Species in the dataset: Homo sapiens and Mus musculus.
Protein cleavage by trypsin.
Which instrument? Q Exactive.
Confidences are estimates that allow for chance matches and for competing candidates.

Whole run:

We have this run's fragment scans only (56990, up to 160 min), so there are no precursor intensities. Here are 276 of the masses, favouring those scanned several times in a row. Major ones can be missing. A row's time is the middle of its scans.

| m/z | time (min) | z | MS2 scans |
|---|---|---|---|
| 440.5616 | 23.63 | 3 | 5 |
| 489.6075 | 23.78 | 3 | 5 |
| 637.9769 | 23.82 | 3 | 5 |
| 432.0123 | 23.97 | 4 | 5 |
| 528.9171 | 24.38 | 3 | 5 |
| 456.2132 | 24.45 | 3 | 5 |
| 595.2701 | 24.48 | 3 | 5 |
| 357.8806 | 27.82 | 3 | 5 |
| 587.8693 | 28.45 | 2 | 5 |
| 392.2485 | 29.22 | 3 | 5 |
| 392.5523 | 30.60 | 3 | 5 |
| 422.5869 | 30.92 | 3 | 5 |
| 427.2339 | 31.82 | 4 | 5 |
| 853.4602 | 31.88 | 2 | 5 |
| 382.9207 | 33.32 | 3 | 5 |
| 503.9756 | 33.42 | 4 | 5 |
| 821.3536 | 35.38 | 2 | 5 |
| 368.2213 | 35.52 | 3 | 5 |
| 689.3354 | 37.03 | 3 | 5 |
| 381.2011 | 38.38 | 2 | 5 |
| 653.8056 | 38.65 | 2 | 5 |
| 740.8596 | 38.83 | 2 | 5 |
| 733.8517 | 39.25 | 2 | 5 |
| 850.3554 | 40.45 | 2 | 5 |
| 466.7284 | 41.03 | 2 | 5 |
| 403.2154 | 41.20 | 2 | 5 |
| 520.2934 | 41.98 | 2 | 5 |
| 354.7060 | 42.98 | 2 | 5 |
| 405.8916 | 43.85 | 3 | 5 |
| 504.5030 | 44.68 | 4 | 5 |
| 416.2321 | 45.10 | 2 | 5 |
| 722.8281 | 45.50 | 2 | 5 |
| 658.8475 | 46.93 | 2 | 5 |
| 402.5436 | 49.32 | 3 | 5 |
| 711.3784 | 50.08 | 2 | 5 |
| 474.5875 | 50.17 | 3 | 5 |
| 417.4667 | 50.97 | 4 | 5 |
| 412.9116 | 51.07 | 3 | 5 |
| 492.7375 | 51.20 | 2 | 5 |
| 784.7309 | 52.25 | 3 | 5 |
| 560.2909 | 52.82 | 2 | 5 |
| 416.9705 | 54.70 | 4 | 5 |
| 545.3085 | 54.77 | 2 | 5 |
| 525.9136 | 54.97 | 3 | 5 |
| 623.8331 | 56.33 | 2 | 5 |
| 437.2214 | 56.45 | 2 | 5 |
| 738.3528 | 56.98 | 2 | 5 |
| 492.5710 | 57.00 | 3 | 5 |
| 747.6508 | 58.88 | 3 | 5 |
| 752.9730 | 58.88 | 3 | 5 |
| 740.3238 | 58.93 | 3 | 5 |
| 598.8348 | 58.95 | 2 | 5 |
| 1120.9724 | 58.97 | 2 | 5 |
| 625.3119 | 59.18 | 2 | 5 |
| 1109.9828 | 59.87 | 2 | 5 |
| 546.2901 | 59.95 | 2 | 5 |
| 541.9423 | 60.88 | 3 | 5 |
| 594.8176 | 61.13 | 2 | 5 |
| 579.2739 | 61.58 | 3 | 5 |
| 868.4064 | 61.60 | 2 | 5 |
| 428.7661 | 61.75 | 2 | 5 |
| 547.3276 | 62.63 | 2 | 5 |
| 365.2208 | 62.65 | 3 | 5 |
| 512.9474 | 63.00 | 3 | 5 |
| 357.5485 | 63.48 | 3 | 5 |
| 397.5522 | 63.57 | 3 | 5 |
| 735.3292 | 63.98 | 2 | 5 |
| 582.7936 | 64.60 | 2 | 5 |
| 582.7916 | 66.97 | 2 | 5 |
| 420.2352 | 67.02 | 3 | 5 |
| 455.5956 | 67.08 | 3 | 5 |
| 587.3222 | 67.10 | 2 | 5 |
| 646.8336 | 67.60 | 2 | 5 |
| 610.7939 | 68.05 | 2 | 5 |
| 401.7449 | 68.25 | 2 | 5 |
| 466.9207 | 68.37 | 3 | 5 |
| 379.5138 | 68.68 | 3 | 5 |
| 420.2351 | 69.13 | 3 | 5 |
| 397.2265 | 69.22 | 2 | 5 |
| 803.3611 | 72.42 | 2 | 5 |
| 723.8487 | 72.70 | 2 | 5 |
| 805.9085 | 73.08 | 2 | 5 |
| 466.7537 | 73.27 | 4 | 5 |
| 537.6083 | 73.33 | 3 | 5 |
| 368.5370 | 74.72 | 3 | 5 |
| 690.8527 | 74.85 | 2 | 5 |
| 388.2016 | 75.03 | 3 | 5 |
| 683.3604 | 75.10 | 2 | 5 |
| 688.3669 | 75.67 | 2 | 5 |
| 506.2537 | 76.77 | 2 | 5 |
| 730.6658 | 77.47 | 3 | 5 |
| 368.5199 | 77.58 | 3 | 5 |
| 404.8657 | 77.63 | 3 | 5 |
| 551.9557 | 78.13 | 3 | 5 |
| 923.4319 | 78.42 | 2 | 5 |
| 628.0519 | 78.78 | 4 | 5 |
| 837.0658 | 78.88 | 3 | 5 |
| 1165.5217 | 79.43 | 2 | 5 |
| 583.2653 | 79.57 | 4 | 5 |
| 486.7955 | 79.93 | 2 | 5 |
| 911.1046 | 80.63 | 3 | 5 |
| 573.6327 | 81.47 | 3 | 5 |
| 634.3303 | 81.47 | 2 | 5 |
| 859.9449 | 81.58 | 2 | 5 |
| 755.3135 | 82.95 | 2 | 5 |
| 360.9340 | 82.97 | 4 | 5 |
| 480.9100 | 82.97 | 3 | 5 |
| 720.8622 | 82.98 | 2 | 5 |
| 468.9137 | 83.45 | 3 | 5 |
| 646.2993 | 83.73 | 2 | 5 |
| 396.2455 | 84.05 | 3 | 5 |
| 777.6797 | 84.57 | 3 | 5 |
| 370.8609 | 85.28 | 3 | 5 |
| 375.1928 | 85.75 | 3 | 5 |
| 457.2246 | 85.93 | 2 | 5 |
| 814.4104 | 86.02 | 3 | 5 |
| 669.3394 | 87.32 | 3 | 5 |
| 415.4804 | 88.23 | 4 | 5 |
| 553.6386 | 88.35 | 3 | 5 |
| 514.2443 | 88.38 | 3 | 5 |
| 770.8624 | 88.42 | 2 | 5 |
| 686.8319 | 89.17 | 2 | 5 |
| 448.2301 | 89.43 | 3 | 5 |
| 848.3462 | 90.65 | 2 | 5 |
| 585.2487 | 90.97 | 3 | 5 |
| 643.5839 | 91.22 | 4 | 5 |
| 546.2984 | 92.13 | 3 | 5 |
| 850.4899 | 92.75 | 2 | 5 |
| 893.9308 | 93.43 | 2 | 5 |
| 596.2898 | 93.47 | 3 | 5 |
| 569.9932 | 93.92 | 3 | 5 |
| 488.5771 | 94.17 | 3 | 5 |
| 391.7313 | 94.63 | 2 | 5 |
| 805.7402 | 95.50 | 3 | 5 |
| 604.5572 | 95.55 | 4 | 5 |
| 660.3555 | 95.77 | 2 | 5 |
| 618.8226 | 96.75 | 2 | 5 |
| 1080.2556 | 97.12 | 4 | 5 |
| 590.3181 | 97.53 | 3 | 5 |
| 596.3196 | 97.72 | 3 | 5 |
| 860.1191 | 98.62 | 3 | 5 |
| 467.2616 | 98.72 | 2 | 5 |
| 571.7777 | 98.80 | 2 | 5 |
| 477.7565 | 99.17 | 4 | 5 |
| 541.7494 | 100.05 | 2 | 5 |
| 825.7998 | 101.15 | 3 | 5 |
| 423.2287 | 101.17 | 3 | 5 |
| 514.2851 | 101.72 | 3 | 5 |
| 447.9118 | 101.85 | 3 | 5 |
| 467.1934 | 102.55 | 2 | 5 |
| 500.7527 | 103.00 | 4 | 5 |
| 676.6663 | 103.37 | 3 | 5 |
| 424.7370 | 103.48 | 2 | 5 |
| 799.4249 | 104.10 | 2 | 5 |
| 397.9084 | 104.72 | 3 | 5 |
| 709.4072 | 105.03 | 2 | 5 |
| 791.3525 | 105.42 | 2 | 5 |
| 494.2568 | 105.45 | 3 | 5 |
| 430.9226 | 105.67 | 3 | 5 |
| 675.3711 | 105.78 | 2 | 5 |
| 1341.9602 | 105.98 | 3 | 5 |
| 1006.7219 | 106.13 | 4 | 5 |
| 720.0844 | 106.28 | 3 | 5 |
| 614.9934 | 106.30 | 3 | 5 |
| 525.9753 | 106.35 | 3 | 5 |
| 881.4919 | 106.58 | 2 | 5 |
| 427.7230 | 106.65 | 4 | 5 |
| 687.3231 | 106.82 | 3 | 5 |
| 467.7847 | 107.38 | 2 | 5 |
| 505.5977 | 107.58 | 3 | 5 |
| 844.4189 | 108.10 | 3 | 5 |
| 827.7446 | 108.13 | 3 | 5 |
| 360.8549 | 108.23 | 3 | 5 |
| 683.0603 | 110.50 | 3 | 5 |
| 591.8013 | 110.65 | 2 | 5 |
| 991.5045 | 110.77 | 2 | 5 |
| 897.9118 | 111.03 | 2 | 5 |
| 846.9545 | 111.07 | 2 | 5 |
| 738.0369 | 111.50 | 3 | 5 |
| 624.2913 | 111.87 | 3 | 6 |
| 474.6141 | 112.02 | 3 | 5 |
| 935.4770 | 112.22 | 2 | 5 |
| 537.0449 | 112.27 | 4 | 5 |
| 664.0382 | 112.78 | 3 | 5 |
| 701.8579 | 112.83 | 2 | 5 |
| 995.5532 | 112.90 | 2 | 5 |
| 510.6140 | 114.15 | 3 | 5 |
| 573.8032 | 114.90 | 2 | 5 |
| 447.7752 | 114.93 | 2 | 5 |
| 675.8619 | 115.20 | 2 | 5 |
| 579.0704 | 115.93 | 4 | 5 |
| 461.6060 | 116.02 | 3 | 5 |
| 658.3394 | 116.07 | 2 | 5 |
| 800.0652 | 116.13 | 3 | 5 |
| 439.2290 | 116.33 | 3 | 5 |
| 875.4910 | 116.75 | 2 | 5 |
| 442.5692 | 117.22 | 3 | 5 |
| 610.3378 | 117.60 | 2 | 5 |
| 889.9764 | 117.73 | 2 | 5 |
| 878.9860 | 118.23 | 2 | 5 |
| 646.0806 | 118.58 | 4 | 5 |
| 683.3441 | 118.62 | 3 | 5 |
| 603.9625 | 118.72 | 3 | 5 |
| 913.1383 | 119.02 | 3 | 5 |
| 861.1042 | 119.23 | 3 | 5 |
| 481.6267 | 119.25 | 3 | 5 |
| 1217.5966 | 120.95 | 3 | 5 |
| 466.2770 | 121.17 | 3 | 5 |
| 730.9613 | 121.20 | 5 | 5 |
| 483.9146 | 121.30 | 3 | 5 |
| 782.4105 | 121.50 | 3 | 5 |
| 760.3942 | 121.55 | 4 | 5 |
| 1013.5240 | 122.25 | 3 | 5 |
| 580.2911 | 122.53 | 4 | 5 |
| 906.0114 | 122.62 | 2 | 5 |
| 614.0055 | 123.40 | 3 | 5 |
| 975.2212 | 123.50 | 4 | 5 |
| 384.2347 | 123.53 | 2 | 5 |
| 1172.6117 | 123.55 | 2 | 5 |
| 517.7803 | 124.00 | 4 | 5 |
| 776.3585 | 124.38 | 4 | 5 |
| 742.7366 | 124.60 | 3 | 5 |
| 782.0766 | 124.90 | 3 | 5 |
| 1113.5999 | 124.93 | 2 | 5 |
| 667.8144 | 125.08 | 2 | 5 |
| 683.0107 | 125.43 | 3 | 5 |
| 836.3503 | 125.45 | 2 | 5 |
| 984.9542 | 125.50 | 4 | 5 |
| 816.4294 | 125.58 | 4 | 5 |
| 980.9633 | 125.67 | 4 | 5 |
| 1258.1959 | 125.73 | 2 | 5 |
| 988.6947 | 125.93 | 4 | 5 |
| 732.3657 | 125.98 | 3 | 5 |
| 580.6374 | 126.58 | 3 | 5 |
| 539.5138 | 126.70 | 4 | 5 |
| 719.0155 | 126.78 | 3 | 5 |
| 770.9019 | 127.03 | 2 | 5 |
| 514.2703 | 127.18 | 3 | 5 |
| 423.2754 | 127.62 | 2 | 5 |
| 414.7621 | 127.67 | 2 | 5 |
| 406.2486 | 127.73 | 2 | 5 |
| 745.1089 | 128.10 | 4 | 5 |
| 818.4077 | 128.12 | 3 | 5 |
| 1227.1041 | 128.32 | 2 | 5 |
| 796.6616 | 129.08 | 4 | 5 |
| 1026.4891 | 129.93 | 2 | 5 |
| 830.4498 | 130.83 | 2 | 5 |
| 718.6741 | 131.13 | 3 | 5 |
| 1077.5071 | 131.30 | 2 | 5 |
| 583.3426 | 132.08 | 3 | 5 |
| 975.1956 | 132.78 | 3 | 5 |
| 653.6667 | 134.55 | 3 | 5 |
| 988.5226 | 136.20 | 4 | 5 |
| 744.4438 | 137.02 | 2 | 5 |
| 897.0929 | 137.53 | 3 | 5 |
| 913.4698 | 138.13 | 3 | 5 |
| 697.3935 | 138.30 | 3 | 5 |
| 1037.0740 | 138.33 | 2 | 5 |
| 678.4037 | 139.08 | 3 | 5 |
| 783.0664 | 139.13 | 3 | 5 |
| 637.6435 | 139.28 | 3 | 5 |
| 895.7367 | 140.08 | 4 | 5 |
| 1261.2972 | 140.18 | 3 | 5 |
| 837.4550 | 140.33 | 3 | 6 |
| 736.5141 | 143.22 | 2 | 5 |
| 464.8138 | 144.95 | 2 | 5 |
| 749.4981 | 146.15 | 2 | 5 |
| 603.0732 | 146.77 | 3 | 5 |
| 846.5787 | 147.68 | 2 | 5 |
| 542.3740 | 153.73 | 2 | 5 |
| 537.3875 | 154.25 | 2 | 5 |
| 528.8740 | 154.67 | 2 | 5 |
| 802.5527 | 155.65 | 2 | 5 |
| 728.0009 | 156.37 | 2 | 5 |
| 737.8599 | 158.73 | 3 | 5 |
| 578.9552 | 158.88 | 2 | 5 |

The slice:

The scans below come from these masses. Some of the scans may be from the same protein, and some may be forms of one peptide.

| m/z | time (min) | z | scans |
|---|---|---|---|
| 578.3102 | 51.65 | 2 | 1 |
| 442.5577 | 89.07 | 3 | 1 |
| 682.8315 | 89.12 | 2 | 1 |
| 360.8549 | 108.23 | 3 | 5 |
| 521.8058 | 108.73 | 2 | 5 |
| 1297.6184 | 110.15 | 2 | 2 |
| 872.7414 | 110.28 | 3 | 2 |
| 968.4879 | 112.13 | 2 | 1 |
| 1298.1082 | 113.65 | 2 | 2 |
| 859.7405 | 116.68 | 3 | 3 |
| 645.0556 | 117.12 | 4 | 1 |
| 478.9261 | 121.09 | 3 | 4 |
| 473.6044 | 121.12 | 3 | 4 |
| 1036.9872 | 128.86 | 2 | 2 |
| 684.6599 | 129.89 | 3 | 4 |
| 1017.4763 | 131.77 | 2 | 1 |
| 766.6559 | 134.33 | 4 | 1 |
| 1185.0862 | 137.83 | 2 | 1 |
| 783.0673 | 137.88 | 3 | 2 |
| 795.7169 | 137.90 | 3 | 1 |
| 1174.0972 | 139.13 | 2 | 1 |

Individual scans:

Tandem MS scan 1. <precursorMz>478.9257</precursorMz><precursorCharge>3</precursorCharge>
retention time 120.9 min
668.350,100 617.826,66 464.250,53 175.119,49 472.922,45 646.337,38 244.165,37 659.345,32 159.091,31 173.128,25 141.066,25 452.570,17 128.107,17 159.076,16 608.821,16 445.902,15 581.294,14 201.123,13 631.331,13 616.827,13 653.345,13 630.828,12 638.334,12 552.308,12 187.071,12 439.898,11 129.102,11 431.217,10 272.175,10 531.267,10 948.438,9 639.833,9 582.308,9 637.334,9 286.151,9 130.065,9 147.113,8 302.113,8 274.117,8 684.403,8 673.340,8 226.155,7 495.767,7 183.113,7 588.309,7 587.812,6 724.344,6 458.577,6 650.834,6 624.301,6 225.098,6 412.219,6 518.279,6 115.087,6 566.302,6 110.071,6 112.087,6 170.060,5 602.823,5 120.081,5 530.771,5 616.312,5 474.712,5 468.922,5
Rank 1: unassigned

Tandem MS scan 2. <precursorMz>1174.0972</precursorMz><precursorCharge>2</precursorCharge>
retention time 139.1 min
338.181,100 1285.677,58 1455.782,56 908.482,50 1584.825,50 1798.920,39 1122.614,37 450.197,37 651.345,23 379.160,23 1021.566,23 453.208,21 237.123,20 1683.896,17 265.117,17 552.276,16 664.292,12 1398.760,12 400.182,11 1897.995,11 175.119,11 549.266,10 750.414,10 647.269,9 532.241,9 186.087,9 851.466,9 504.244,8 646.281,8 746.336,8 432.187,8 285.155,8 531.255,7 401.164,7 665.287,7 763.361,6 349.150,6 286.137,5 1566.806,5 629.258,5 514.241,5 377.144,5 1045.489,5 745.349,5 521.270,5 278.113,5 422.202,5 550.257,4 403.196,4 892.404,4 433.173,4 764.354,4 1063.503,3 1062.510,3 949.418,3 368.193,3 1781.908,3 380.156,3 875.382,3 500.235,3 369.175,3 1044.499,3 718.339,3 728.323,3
Rank 1: TYNAVDVEGLYTLGTVVVDYR [0.99]
Peak identities: y1 (175.119); int. NA (186.087); a2 (237.123); b2 (265.117); int. YN (278.113); int. NAV (285.155); int. AVD (286.137); y2 (338.181); int. YNA (349.150); b3 (379.160); int. NAVD (400.182); int. DVEG (401.164); a4 (422.202); b4-H2O (432.187); b4-NH3 (433.173); b4 (450.197); y3 (453.208); a5 (521.270); b5-H2O (531.255); b5-NH3 (532.241); b5 (549.266); y4 (552.276); b6-H2O (646.281); b6-NH3 (647.269); y5 (651.345); b6 (664.292); b7-H2O (745.349); b7-NH3 (746.336); y6 (750.414); b7 (763.361); y7 (851.466); b8-NH3 (875.382); b8 (892.404); y8 (908.482); b9 (949.418); y9 (1021.566); b10-H2O (1044.499); b10-NH3 (1045.489); b10 (1062.510); y10 (1122.614); y11 (1285.677); y12 (1398.760); y13 (1455.782); y14-H2O (1566.806); y14 (1584.825); y15 (1683.896); y16-NH3 (1781.908); y16 (1798.920); y17 (1897.995)

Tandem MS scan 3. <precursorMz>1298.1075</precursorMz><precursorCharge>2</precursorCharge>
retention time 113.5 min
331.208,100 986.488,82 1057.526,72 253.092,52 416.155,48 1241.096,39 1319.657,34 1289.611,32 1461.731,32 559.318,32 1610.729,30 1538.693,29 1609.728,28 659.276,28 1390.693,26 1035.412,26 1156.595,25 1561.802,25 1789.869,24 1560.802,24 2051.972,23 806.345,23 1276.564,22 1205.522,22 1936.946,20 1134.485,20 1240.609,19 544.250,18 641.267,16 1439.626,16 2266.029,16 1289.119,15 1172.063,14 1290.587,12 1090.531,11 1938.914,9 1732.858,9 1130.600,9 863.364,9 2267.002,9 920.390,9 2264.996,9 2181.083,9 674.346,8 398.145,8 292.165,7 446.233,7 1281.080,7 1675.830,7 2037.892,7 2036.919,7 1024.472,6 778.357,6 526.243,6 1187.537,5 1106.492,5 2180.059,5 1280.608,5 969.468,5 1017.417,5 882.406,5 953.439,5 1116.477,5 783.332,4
Rank 1: DHYKDFGGDVAAYVAPTNDLN[Deamidated]GVR [0.99]
Peak identities: b2 (253.092); int. YK (292.165); y3 (331.208); b3-H2O (398.145); b3 (416.155); y4 (446.233); b4-H2O (526.243); b4 (544.250); y5 (559.318); b5-H2O (641.267); b5 (659.276); y6 (674.346); b6 (806.345); b7 (863.364); b8 (920.390); y9-NH3 (969.468); y9 (986.488); b9 (1035.412); y10 (1057.526); y21²⁺ (1090.531); a10 (1106.492); b10-H2O (1116.477); b10 (1134.485); y11 (1156.595); y22²⁺ (1172.063); b11 (1205.522); b12 (1276.564); y12 (1319.657); y13 (1390.693); b13 (1439.626); y14 (1461.731); b14 (1538.693); y15 (1560.802); y15 iso1 (1561.802); b15 (1609.728); b15 iso1 (1610.729); y16 (1675.830); y17 (1732.858); y18 (1789.869); y19 (1936.946); y20 (2051.972); y21 (2180.059); b21 (2264.996)

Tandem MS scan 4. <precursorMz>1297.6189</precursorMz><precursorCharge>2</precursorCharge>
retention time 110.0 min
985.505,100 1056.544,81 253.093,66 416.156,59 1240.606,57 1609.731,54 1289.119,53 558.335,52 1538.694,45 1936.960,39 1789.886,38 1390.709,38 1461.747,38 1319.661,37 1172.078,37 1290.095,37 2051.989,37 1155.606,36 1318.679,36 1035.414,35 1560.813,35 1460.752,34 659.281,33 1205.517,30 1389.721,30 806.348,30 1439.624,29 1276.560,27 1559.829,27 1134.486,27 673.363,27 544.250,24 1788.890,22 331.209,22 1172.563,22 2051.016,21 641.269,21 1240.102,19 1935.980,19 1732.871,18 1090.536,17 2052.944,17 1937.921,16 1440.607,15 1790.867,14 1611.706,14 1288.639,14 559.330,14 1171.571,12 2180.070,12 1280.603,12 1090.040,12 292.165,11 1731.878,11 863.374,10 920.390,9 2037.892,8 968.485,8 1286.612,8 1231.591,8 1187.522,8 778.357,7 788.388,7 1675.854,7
Compared with scan 3, this peptide measures about 0.98 Da lighter. Shared peaks include scan 3's b9, b10, b11, b12, b13, b14, b15 and y3. Shifted by that mass: scan 3's y5 to 558.335, y6 to 673.363, y9 to 985.505, y10 to 1056.544, y11 to 1155.606.
Rank 1: DHYKDFGGDVAAYVAPTNDLNGVR [0.99]
Peak identities: b2 (253.093); int. YK (292.165); y3 (331.209); b3 (416.156); b4 (544.250); y5 (558.335); b5-H2O (641.269); b5 (659.281); y6 (673.363); a6 (778.357); b6 (806.348); b7 (863.374); b8 (920.390); y19²⁺ (968.485); y9 (985.505); b9 (1035.414); y10 (1056.544); y21²⁺ (1090.040); y21²⁺ iso1 (1090.536); b10 (1134.486); y11 (1155.606); y22²⁺ (1171.571); b11-H2O (1187.522); b11 (1205.517); y23-NH3²⁺ (1231.591); y23²⁺ (1240.102); b12 (1276.560); parent-NH3²⁺ (1289.119); y12 (1318.679); y13 (1389.721); b13 (1439.624); y14 (1460.752); y14 iso1 (1461.747); b14 (1538.694); y15 (1559.829); b15 (1609.731); y17 (1731.878); y17 iso1 (1732.871); y18 (1788.890); y18 iso1 (1789.886); y19 (1935.980); y20 (2051.016)

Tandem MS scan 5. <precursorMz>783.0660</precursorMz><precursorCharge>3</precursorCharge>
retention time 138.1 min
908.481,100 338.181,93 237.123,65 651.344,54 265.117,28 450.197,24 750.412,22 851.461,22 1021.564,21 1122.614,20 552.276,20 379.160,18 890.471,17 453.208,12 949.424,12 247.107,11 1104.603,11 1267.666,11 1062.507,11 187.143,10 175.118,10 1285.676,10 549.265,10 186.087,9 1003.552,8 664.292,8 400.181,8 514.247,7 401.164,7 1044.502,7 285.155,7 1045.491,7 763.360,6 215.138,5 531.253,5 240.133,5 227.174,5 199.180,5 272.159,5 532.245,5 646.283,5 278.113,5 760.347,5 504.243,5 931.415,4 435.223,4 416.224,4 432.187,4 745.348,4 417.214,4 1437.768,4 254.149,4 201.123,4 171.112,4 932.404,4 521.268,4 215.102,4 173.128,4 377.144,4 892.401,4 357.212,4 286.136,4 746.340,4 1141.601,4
Same neutral mass as scan 2, at another charge. Shared peaks include that scan's y4, y5, y6, y7, y8, y9, y10 and y11.
Rank 1: TYNAVDVEGLYTLGTVVVDYR [0.99]
Peak identities: int. AV (171.112); int. TV-CO (173.128); y1 (175.118); int. NA (186.087); int. TL-CO (187.143); int. TV (201.123); int. VD (215.102); int. TL (215.138); a2 (237.123); b2-H2O (247.107); int. TLG-H2O (254.149); b2 (265.117); int. TLG (272.159); int. YN (278.113); int. NAV (285.155); int. AVD (286.136); y2 (338.181); int. GTVV (357.212); b3 (379.160); int. NAVD (400.181); int. DVEG (401.164); b4-H2O (432.187); int. GLYT (435.223); b4 (450.197); y3 (453.208); a5 (521.268); b5-H2O (531.253); b5 (549.265); y4 (552.276); b6-H2O (646.283); y5 (651.344); b6 (664.292); b7-H2O (745.348); b7-NH3 (746.340); y6 (750.412); b7 (763.360); y7 (851.461); y8-H2O (890.471); b8 (892.401); y8 (908.481); b9-H2O (931.415); b9-NH3 (932.404); b9 (949.424); y9-H2O (1003.552); y9 (1021.564); b10-H2O (1044.502); b10 (1062.507); y10-H2O (1104.603); y10 (1122.614); y11-H2O (1267.666); y11 (1285.676); y13-H2O (1437.768)

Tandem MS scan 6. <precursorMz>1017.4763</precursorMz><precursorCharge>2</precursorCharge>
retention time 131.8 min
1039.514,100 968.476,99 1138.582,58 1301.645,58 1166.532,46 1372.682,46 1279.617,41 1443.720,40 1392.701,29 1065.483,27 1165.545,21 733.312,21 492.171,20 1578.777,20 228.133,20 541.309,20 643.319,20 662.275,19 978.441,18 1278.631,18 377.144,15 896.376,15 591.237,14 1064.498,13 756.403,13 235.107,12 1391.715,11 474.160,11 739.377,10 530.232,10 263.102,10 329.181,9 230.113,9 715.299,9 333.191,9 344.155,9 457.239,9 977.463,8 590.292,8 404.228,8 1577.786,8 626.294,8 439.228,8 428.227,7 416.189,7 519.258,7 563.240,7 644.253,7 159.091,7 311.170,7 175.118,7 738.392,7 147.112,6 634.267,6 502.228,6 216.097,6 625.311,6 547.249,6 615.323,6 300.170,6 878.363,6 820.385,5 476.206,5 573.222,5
Rank 1: DFGGDVAAYVAPTNDLN[Ammonia-loss]GVR [0.70] or something unlisted [0.30]
Peak identities: y1 (175.118); int. TN (216.097); a2 (235.107); b2 (263.102); b4 (377.144); y4 (428.227); b5-H2O (474.160); b5 (492.171); y5 (541.309); b6 (591.237); b7 (662.275); b8-H2O (715.299); b8 (733.312); b9-H2O (878.363); b9 (896.376); y9 (968.476); y10 (1039.514); y11 (1138.582); y12 (1301.645); y13 (1372.682); y14 (1443.720)

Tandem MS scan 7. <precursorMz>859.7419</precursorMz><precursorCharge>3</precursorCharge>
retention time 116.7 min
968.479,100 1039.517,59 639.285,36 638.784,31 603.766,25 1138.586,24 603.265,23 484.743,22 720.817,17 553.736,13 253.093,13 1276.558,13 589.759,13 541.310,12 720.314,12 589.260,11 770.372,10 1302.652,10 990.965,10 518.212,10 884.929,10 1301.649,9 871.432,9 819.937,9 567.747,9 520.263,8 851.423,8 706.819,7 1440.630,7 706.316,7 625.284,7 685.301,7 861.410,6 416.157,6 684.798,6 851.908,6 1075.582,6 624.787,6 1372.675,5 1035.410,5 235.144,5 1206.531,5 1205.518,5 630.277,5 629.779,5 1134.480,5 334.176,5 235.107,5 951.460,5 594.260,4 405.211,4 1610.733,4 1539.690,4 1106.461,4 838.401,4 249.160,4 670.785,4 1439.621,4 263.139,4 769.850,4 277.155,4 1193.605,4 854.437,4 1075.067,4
Against scan 4, the neutral mass is about 17.02 Da lighter. The peaks in common include that scan's b2, b3, b9, b10, b11, b12 and b13. Shifted by that mass: scan 4's y5 to 541.310, y9 to 968.479, y10 to 1039.517, y11 to 1138.586, y12 to 1301.649.
Rank 1: DHYKDFGGDVAAYVAPTNDLN[Ammonia-loss]GVR [0.65] or something unlisted [0.35]
Peak identities: int. AY (235.107); int. YV-CO (235.144); b2 (253.093); int. YV (263.139); int. AYV (334.176); int. VAAY (405.211); b3 (416.157); y9²⁺ (484.743); b9²⁺ (518.212); y10²⁺ (520.263); y5 (541.310); b10²⁺ (567.747); b11-H2O²⁺ (594.260); b11²⁺ (603.265); b11²⁺ iso1 (603.766); b12-H2O²⁺ (629.779); b12-H2O²⁺ iso1 (630.277); b12²⁺ (638.784); b12²⁺ iso1 (639.285); b13²⁺ (720.314); b13²⁺ iso1 (720.817); b14²⁺ (769.850); y7 (770.372); y8 (871.432); y9-NH3 (951.460); y9 (968.479); b9 (1035.410); y10 (1039.517); b10 (1134.480); y11 (1138.586); b11 (1205.518); b11 iso1 (1206.531); b12 (1276.558); y12 (1301.649); y12 iso1 (1302.652); y13 (1372.675); b13 (1439.621); b13 iso1 (1440.630)

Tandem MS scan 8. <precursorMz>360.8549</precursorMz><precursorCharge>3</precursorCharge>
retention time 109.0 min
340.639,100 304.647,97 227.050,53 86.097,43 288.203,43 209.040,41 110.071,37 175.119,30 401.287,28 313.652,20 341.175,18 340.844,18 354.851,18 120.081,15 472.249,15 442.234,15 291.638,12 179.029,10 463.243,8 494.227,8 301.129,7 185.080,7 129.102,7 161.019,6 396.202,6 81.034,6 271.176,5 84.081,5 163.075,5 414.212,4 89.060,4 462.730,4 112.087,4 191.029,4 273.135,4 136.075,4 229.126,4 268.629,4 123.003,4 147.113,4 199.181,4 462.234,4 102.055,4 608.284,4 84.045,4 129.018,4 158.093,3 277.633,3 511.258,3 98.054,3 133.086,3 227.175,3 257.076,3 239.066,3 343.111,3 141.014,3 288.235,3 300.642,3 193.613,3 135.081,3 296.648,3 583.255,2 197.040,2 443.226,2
Rank 1: HYILDLLR + a calcium ion in place of two protons (+37.947 Da) (site open) [0.90]
Peak identities: imm(L/I) (86.097); imm(H) (110.071); imm(R-NH3) (112.087); imm(Y) (136.075); y1-NH3 (158.093); y1 (175.119); int. IL-CO (199.181); int. IL (227.175); y4-H2O²⁺ (268.629); y2-NH3 (271.176); a2 (273.135); y4²⁺ (277.633); y2 (288.203); b2 (301.129); b5²⁺ (340.639); parent-H2O³⁺ (354.851); b3-H2O (396.202); y3 (401.287); b3 (414.212); y7-H2O²⁺ (463.243); y7²⁺ (472.249)

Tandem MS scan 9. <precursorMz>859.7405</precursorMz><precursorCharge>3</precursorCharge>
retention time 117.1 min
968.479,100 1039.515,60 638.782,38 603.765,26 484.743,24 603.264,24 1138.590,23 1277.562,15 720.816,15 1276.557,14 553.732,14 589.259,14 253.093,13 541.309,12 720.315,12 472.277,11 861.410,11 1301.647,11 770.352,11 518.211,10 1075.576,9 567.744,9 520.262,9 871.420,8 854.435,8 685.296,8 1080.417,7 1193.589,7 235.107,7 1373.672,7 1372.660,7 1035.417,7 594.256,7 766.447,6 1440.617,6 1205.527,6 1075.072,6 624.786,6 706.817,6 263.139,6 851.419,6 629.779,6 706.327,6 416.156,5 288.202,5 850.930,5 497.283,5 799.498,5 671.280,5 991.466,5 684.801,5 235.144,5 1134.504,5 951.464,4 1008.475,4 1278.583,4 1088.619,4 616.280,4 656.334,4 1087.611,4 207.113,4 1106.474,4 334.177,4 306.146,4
Against scan 4, this peptide measures about 17.02 Da lighter. Recurring here: that scan's b2, b3, b9, b11 and b12. Moved by the same mass: that scan's y5 to 541.309, y6 to 656.334, y9 to 968.479, y10 to 1039.515, y11 to 1138.590.
Rank 1: DHYKDFGGDVAAYVAPTNDLN[Ammonia-loss]GVR [0.70] or something unlisted [0.30]
Peak identities: int. AY-CO (207.113); int. AY (235.107); int. YV-CO (235.144); b2 (253.093); int. YV (263.139); int. AAY (306.146); int. AYV (334.177); b3 (416.156); y9²⁺ (484.743); b9²⁺ (518.211); y10²⁺ (520.262); y5 (541.309); b10²⁺ (567.744); b11-H2O²⁺ (594.256); b11²⁺ (603.264); b11²⁺ iso1 (603.765); b12-H2O²⁺ (629.779); b12²⁺ (638.782); y6 (656.334); b13²⁺ (720.315); b13²⁺ iso1 (720.816); y8 (871.420); y9 (968.479); y20-H2O²⁺ (1008.475); b9 (1035.417); y10 (1039.515); y11 (1138.590); b11 (1205.527); b12 (1276.557); b12 iso1 (1277.562); y12 (1301.647)

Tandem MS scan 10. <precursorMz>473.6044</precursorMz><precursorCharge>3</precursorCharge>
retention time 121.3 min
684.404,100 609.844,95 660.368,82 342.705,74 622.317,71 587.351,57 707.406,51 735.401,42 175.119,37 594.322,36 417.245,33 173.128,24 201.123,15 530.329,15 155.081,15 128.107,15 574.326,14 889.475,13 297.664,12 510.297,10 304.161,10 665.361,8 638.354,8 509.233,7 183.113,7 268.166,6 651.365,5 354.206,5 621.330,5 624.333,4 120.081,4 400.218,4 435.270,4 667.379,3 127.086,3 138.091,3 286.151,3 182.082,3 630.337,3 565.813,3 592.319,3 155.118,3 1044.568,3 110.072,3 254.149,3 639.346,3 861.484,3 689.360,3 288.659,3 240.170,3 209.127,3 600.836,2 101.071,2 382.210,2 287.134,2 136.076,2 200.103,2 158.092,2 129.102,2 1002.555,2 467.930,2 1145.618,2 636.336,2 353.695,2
Rank 1: no reliable match

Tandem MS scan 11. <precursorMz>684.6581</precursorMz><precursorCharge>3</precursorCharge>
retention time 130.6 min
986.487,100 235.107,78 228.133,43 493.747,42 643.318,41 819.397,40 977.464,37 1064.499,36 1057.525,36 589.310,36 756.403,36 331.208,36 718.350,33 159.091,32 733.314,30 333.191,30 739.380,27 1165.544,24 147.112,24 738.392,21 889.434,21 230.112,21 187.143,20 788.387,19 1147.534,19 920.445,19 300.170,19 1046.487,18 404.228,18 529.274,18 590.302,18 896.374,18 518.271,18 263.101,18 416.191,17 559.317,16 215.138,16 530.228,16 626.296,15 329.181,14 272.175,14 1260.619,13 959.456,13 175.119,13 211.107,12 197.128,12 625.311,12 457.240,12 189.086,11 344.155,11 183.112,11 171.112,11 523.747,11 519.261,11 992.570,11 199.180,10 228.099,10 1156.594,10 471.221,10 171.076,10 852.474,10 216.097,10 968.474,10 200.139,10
Relative to scan 3, this peptide measures about 543.25 Da lighter. Recurring here: scan 3's y3, y5, y9, y10 and y11. Moved by the same mass: scan 3's b6 to 263.101 (b2 here), b12 to 733.314 (b8 here), b13 to 896.374 (b9 here).
Rank 1: DFGGDVAAYVAPTNDLN[Deamidated]GVR [0.98]
Peak identities: y1 (175.119); a2 (235.107); b2 (263.101); y3 (331.208); y9²⁺ (493.747); y5 (559.317); b8 (733.314); y7 (788.387); y8 (889.434); b9 (896.374); y9-H2O (968.474); y9 (986.487); y10 (1057.525); y11 (1156.594)

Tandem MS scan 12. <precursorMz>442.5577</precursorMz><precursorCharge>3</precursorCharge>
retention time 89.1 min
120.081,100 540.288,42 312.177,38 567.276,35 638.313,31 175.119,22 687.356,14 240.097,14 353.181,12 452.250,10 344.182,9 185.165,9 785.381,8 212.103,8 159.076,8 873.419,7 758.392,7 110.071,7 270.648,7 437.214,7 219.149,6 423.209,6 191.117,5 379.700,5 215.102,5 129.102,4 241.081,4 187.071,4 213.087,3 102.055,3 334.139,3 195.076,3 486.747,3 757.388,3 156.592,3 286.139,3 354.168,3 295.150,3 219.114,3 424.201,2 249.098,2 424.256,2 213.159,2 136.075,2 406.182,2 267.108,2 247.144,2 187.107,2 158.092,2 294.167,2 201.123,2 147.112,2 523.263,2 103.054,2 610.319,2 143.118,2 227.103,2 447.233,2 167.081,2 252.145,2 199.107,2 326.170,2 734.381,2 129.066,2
Rank 1: [Gln->pyro-Glu]-QELVDAFVEHR [0.90]
Peak identities: imm(E) (102.055); imm(H) (110.071); imm(F) (120.081); y2²⁺ (156.592); y1-NH3 (158.092); int. DA-CO (159.076); y1 (175.119); int. LV-CO (185.165); int. DA (187.071); int. VD-CO (187.107); int. AF-CO (191.117); a2 (213.087); int. LV (213.159); int. VD (215.102); int. AF (219.114); int. FV-CO (219.149); b2 (241.081); int. FV (247.144); int. EH-H2O (249.098); int. EH (267.108); y4²⁺ (270.648); int. VDA (286.139); y2-H2O (294.167); y2-NH3 (295.150); y2 (312.177); a3 (326.170); int. DAF (334.139); y5²⁺ (344.182); b3 (354.168); y6²⁺ (379.700); y3-H2O (423.209); y7²⁺ (437.214); y8²⁺ (486.747); y4-NH3 (523.263); y4 (540.288); y5 (687.356); y6 (758.392); y7 (873.419)

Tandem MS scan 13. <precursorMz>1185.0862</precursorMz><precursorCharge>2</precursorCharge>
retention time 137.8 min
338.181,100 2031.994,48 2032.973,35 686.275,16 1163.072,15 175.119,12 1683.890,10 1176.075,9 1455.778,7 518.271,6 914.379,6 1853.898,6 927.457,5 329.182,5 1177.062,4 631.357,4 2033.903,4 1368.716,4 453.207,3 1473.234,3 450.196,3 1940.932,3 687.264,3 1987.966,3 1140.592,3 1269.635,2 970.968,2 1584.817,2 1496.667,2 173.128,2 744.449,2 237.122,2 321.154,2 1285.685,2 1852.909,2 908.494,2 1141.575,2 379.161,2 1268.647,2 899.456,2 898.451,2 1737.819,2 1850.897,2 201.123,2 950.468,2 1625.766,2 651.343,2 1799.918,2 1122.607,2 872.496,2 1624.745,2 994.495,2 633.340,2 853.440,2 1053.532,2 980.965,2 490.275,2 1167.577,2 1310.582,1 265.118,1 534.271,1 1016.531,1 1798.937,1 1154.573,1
Relative to scan 2, this peptide measures about 21.98 Da heavier. Recurring here: scan 2's y2, y3, y5, y10, y11, y13, y14 and y15. Moved by the same mass: scan 2's b6 to 686.275, b8 to 914.379.
Rank 1: TYNAVDVEGLYTLGTVVVDYR plus a sodium ion in place of a proton (+21.982 Da), site not determined [0.90]
Peak identities: int. TV-CO (173.128); y1 (175.119); int. TV (201.123); a2 (237.122); b2 (265.118); y2-NH3 (321.154); y2 (338.181); b3 (379.161); b4 (450.196); y3 (453.207); y4-H2O (534.271); y5-H2O (633.340); y5 (651.343); b6 (686.275); b8 (914.379); y10 (1122.607); parent-H2O²⁺ (1176.075); y11-NH3 (1268.647); y11 (1285.685); y13 (1455.778); y14 (1584.817); y15 (1683.890); b19 (2031.994)

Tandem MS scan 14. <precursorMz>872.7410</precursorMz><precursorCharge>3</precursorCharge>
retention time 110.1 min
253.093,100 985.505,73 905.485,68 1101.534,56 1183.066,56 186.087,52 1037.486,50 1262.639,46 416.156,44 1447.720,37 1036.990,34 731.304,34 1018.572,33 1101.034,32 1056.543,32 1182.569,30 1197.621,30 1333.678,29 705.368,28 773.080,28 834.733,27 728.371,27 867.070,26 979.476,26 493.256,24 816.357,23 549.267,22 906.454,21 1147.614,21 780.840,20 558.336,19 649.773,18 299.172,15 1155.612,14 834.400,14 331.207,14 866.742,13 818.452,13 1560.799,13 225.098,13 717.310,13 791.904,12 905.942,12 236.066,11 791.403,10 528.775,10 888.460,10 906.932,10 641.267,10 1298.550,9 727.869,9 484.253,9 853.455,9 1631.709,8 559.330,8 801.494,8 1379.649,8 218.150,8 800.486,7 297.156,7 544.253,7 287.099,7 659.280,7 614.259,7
Relative to scan 4, this peptide measures about 21.98 Da heavier. The peaks in common include scan 4's b3, b4, b5, y3, y5, y9, y10 and y11. Shifted by that mass, divided by the ion's charge: scan 4's b12 to 1298.550, b15 to 1631.709, y19²⁺ to 979.476, y21²⁺ to 1101.034, y22²⁺ to 1182.569.
Rank 1: DHYKDFGGDVAAYVAPTNDLNGVR with a sodium ion in place of a proton (+21.982 Da); the site is not settled [0.90]
Peak identities: a2 (225.098); b2 (253.093); y3 (331.207); b3 (416.156); y9-H2O²⁺ (484.253); y9²⁺ (493.256); y10²⁺ (528.775); b4 (544.253); y5 (558.336); b11²⁺ (614.259); b5-H2O (641.267); b12²⁺ (649.773); b5 (659.280); b13²⁺ (731.304); b14²⁺ (780.840); b15²⁺ (816.357); y23³⁺ (834.400); y23³⁺ iso1 (834.733); parent-H2O³⁺ (866.742); parent-NH3³⁺ (867.070); y8 (888.460); y18²⁺ (905.942); y19²⁺ (979.476); y9 (985.505); y20²⁺ (1036.990); y20²⁺ iso1 (1037.486); y10 (1056.543); y21²⁺ (1101.034); y21²⁺ iso1 (1101.534); y11 (1155.612); y22²⁺ (1182.569); y22²⁺ iso1 (1183.066); b12 (1298.550); b15 (1631.709)

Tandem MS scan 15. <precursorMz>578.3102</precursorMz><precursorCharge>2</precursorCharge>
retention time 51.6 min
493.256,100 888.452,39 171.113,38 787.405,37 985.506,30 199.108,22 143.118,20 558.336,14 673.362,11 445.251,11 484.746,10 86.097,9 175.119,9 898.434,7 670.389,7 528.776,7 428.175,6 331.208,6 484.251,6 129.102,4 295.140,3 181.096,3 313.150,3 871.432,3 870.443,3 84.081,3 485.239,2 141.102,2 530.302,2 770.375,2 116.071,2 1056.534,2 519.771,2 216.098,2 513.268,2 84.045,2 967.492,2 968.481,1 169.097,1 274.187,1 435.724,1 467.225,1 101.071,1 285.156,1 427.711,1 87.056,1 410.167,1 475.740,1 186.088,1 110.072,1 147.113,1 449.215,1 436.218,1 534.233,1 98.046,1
Compared with scan 4, this peptide measures about 1438.62 Da lighter. The peaks in common include that scan's y3, y5, y6, y9 and y10. Shifted by that mass: that scan's b15 to 171.113 (b2 here).
Rank 1: VAPTNDLNGVR [0.99]
Peak identities: imm(L/I) (86.097); imm(N) (87.056); int. AP-CO (141.102); a2 (143.118); int. AP (169.097); b2 (171.113); y1 (175.119); int. PT-H2O (181.096); int. PT (199.108); int. TN (216.098); y2 (274.187); int. LNG (285.156); int. PTN-H2O (295.140); int. PTN (313.150); y3 (331.208); int. PTND (428.175); y8-H2O²⁺ (435.724); y8-NH3²⁺ (436.218); y4 (445.251); y9-H2O²⁺ (484.251); y9-NH3²⁺ (484.746); y9²⁺ (493.256); y10-H2O²⁺ (519.771); y10²⁺ (528.776); y5 (558.336); y6 (673.362); y7-NH3 (770.375); y7 (787.405); y8-H2O (870.443); y8-NH3 (871.432); y8 (888.452); y9-H2O (967.492); y9-NH3 (968.481); y9 (985.506); y10 (1056.534)

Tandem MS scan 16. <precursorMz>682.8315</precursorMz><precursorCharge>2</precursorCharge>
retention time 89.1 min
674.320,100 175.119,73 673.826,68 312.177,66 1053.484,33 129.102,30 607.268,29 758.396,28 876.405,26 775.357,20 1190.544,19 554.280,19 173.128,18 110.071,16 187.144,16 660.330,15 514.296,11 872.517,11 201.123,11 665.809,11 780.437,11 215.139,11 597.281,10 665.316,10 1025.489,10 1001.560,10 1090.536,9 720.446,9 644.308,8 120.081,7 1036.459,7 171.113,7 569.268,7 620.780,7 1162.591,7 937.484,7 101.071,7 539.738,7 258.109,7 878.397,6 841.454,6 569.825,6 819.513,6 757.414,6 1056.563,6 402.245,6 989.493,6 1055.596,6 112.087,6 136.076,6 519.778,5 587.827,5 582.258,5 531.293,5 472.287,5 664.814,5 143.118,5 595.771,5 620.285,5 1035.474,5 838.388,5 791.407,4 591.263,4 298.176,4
Rank 1: unidentified

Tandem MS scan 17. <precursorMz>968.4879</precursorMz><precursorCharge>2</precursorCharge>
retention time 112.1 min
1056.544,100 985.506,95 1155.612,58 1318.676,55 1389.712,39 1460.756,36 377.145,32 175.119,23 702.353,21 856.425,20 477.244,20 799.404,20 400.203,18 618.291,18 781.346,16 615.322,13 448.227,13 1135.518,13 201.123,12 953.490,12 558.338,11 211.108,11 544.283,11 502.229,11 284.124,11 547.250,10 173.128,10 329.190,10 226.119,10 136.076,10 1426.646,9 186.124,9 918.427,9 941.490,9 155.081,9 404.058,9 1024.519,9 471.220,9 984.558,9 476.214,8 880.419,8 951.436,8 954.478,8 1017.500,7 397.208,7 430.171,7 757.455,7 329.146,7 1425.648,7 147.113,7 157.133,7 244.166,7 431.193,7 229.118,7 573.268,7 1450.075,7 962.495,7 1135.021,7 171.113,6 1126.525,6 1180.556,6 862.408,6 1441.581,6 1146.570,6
Compared with scan 4, this peptide measures about 658.26 Da lighter. The peaks in common include that scan's y5, y9, y10, y11, y12, y13 and y14. Moved by the same mass: scan 4's b9 to 377.145 (b4 here), b10 to 476.214 (b5 here), b11 to 547.250 (b6 here), b12 to 618.291 (b7 here), b13 to 781.346 (b8 here).
Rank 1: FGGDVAAYVAPTNDLNGVR [0.90]
Peak identities: imm(Y) (136.076); int. VA (171.113); y1 (175.119); int. DL-CO (201.123); int. DL (229.118); int. GGDV (329.146); b4 (377.145); b5 (476.214); b6 (547.250); y5 (558.338); b7 (618.291); b8 (781.346); b9-H2O (862.408); b9 (880.419); y9 (985.506); y10 (1056.544); y11 (1155.612); y12 (1318.676); y13 (1389.712); y14 (1460.756)

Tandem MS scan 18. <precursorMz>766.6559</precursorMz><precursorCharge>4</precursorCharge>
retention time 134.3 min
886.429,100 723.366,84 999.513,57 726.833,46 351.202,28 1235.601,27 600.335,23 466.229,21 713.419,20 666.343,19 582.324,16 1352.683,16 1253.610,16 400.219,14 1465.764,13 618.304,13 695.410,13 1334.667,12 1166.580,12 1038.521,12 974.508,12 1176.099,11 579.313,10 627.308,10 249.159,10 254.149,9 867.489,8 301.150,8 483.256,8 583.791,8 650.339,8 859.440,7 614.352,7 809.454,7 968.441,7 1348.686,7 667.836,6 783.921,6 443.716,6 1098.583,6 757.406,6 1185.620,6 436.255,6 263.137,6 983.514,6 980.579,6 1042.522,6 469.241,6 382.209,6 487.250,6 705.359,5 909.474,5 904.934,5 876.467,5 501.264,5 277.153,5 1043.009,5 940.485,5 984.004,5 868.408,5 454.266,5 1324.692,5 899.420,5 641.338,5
Rank 1: VTAQSIIPGILERDQEQSVIYGSIDFGK [0.99]
Peak identities: int. IY-CO (249.159); b3-H2O (254.149); int. IY (277.153); int. TAQ (301.150); y3 (351.202); b4-H2O (382.209); b4 (400.219); y8²⁺ (443.716); y4 (466.229); b5-H2O (469.241); b5 (487.250); y5 (579.313); b6-H2O (582.324); b6 (600.335); y6 (666.343); b7-H2O (695.410); y7-H2O (705.359); b7 (713.419); y7 (723.366); b9 (867.489); y8 (886.429); b18-H2O²⁺ (974.508); b10 (980.579); b18²⁺ (983.514); y9 (999.513); y18²⁺ (1042.522); y10 (1098.583); y21²⁺ (1176.099); y11 (1185.620); b25-NH3²⁺ (1348.686)

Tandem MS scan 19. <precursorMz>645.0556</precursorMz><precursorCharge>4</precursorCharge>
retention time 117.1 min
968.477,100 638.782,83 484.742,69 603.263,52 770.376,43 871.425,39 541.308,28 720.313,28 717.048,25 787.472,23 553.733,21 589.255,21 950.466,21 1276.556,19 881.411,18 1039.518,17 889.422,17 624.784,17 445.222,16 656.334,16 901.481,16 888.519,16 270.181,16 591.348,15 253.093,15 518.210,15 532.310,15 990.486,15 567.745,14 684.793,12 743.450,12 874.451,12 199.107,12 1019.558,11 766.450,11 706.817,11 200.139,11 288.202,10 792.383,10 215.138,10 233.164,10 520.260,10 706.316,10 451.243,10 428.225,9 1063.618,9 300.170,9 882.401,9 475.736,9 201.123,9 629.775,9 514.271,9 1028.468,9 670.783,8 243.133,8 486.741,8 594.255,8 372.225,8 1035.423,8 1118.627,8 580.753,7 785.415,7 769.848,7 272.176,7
Relative to scan 4, this peptide measures about 17.03 Da lighter. Shared peaks include scan 4's b2, b9 and b12. Moved by the same mass: scan 4's y5 to 541.308, y6 to 656.334, y9 to 968.477, y10 to 1039.518.
Rank 1: DHYKDFGGDVAAYVAPTNDLN[Ammonia-loss]GVR [0.70] or something unlisted [0.30]
Peak identities: int. PT (199.107); b2 (253.093); y4 (428.225); y9-H2O²⁺ (475.736); y9²⁺ (484.742); b9²⁺ (518.210); y10²⁺ (520.260); y5 (541.308); b10²⁺ (567.745); b11-H2O²⁺ (594.255); b11²⁺ (603.263); b12-H2O²⁺ (629.775); b12²⁺ (638.782); y6 (656.334); b13²⁺ (720.313); b14²⁺ (769.848); y7 (770.376); y8 (871.425); y9-H2O (950.466); y9 (968.477); b9 (1035.423); y10 (1039.518); b12 (1276.556)

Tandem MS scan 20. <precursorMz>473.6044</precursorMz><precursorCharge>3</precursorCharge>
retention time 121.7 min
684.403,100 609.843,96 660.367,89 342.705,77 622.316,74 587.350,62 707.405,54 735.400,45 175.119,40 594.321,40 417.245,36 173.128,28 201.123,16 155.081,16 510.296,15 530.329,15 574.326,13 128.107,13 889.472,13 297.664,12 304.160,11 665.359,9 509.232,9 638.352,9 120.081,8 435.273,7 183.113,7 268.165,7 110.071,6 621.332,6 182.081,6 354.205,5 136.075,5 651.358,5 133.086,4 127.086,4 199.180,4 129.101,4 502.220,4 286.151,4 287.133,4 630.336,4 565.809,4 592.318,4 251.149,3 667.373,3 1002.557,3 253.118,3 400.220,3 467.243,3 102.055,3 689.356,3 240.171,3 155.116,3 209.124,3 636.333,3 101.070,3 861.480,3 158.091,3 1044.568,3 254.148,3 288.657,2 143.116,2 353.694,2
Rank 1: none found

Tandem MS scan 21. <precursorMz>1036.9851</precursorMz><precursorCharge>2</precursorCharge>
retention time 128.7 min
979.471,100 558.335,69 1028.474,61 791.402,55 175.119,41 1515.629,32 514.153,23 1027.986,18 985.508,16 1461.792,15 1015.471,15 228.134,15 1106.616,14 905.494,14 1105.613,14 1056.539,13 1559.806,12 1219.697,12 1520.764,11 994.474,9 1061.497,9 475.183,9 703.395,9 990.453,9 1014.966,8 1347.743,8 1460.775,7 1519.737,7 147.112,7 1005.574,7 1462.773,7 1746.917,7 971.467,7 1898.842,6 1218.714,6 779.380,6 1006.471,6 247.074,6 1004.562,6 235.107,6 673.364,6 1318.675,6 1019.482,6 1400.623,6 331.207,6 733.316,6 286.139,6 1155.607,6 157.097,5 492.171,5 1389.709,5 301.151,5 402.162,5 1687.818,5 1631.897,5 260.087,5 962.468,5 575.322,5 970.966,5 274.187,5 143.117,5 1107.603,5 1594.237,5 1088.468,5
Against scan 14, the neutral mass is about 543.25 Da lighter. The peaks in common include that scan's y3, y5, y9, y10, y11 and y19²⁺. Moved by the same mass: that scan's b15 to 1088.468 (b11 here).
Rank 1: DFGGDVAAYVAPTNDLNGVR + a sodium ion in place of a proton (+21.982 Da) (site open) [0.90]
Peak identities: int. GV (157.097); y1 (175.119); int. LN (228.134); a2 (235.107); y2 (274.187); y3 (331.207); b5 (514.153); y5 (558.335); y6 (673.364); y19-NH3²⁺ (970.966); y19-NH3²⁺ iso1 (971.467); y19²⁺ (979.471); y9 (985.508); parent-H2O²⁺ (1027.986); parent-NH3²⁺ (1028.474); y10 (1056.539); b11 (1088.468); y11 (1155.607); y12 (1318.675); y13 (1389.709); b14 (1400.623); b15 (1515.629); y15 (1559.806); b19 (1898.842)

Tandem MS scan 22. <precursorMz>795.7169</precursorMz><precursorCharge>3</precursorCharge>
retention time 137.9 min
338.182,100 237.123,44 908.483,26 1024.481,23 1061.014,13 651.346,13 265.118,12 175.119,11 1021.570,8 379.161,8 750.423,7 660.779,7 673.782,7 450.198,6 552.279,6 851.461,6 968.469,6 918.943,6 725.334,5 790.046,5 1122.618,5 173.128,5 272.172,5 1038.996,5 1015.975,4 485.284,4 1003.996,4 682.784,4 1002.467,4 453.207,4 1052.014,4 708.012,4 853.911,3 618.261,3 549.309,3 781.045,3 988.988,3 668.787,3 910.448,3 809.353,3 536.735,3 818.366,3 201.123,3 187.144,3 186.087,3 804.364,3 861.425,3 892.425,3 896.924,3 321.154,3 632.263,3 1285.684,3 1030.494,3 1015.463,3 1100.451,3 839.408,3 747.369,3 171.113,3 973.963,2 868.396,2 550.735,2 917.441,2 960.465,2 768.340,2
Relative to scan 2, this peptide measures about 37.95 Da heavier. Recurring here: scan 2's y4, y5, y6, y7, y8, y9, y10 and y11.
Rank 1: TYNAVDVEGLYTLGTVVVDYR, carrying a potassium ion in place of a proton (+37.956 Da) at an undetermined site [0.90]
Peak identities: int. AV (171.113); int. TV-CO (173.128); y1 (175.119); int. NA (186.087); int. TV (201.123); a2 (237.123); b2 (265.118); y2-NH3 (321.154); y2 (338.182); b3 (379.161); b4 (450.198); y3 (453.207); y4 (552.279); y5 (651.346); y6 (750.423); parent-NH3³⁺ (790.046); y7 (851.461); y15²⁺ (861.425); y8 (908.483); y16²⁺ (918.943); y17²⁺ (968.469); y18²⁺ (1003.996); y9 (1021.570); y19-H2O²⁺ (1052.014); y19²⁺ (1061.014); y10 (1122.618); y11 (1285.684)

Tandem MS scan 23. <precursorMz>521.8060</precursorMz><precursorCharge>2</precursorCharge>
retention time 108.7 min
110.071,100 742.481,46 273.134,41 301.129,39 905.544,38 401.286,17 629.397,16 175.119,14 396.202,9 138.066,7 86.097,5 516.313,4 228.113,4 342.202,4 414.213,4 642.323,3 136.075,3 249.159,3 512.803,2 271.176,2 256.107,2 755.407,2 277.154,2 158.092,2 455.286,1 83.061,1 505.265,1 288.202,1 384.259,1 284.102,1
Relative to scan 8, the neutral mass is about 37.95 Da lighter. Recurring here: scan 8's b2, b3, y1, y2 and y3.
Rank 1: HYILDLLR [0.99]
Peak identities: imm(L/I) (86.097); imm(H) (110.071); imm(Y) (136.075); y1-NH3 (158.092); y1 (175.119); int. YI-CO (249.159); y2-NH3 (271.176); a2 (273.134); int. YI (277.154); y2 (288.202); b2 (301.129); int. ILD (342.202); y3-NH3 (384.259); b3-H2O (396.202); y3 (401.286); b3 (414.213); int. ILDL (455.286); int. YILD (505.265); parent-H2O²⁺ (512.803); y4 (516.313); y5 (629.397); b5 (642.323); y6 (742.481); b6 (755.407); y7 (905.544)

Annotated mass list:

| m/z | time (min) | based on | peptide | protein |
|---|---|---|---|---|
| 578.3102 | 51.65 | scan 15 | VAPTNDLNGVR | CLUH |
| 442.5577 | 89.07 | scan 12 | [Gln->pyro-Glu]-QELVDAFVEHR | CLUH |
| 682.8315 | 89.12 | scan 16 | unassigned | - |
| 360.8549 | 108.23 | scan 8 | HYILDLLR plus a calcium ion in place of two protons (+37.947 Da), site not determined | CLUH |
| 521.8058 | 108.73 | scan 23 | HYILDLLR | CLUH |
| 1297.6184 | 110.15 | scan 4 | DHYKDFGGDVAAYVAPTNDLNGVR | CLUH |
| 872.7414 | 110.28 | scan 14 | DHYKDFGGDVAAYVAPTNDLNGVR, carrying a sodium ion in place of a proton (+21.982 Da) at an undetermined site | CLUH |
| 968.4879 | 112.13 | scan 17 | FGGDVAAYVAPTNDLNGVR | CLUH |
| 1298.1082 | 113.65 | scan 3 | DHYKDFGGDVAAYVAPTNDLN[Deamidated]GVR | CLUH |
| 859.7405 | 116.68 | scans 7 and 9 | DHYKDFGGDVAAYVAPTNDLN[Ammonia-loss]GVR (uncertain) | CLUH, if the peptide is right |
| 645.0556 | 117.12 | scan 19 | DHYKDFGGDVAAYVAPTNDLN[Ammonia-loss]GVR (uncertain) | CLUH, if the peptide is right |
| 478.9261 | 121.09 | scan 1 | unassigned | - |
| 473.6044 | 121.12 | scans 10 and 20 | unassigned | - |
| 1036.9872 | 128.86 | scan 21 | DFGGDVAAYVAPTNDLNGVR with a sodium ion in place of a proton (+21.982 Da) (unlocalised) | CLUH |
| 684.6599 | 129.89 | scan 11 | DFGGDVAAYVAPTNDLN[Deamidated]GVR | CLUH |
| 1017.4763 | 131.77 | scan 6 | DFGGDVAAYVAPTNDLN[Ammonia-loss]GVR (uncertain) | CLUH, if the peptide is right |
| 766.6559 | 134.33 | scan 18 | VTAQSIIPGILERDQEQSVIYGSIDFGK | CLUH |
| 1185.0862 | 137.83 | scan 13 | TYNAVDVEGLYTLGTVVVDYR with a sodium ion in place of a proton (+21.982 Da); the site is not settled | CLUH |
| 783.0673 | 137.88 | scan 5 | TYNAVDVEGLYTLGTVVVDYR | CLUH |
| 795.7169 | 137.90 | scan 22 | TYNAVDVEGLYTLGTVVVDYR, carrying a potassium ion in place of a proton (+37.956 Da) at an undetermined site | CLUH |
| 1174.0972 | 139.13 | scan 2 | TYNAVDVEGLYTLGTVVVDYR | CLUH |

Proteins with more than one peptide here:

- Scans 2, 3, 4, 5, 8, 11, 12, 13, 14, 15, 17, 18, 21, 22 and 23: 8 peptides of Clustered mitochondria protein homolog (CLUH, O75153). These scans cover residues 434-478, 482-509, 561-568 and 606-616 of its 1309 residues. Scans 6, 7, 9 and 19 may belong here too.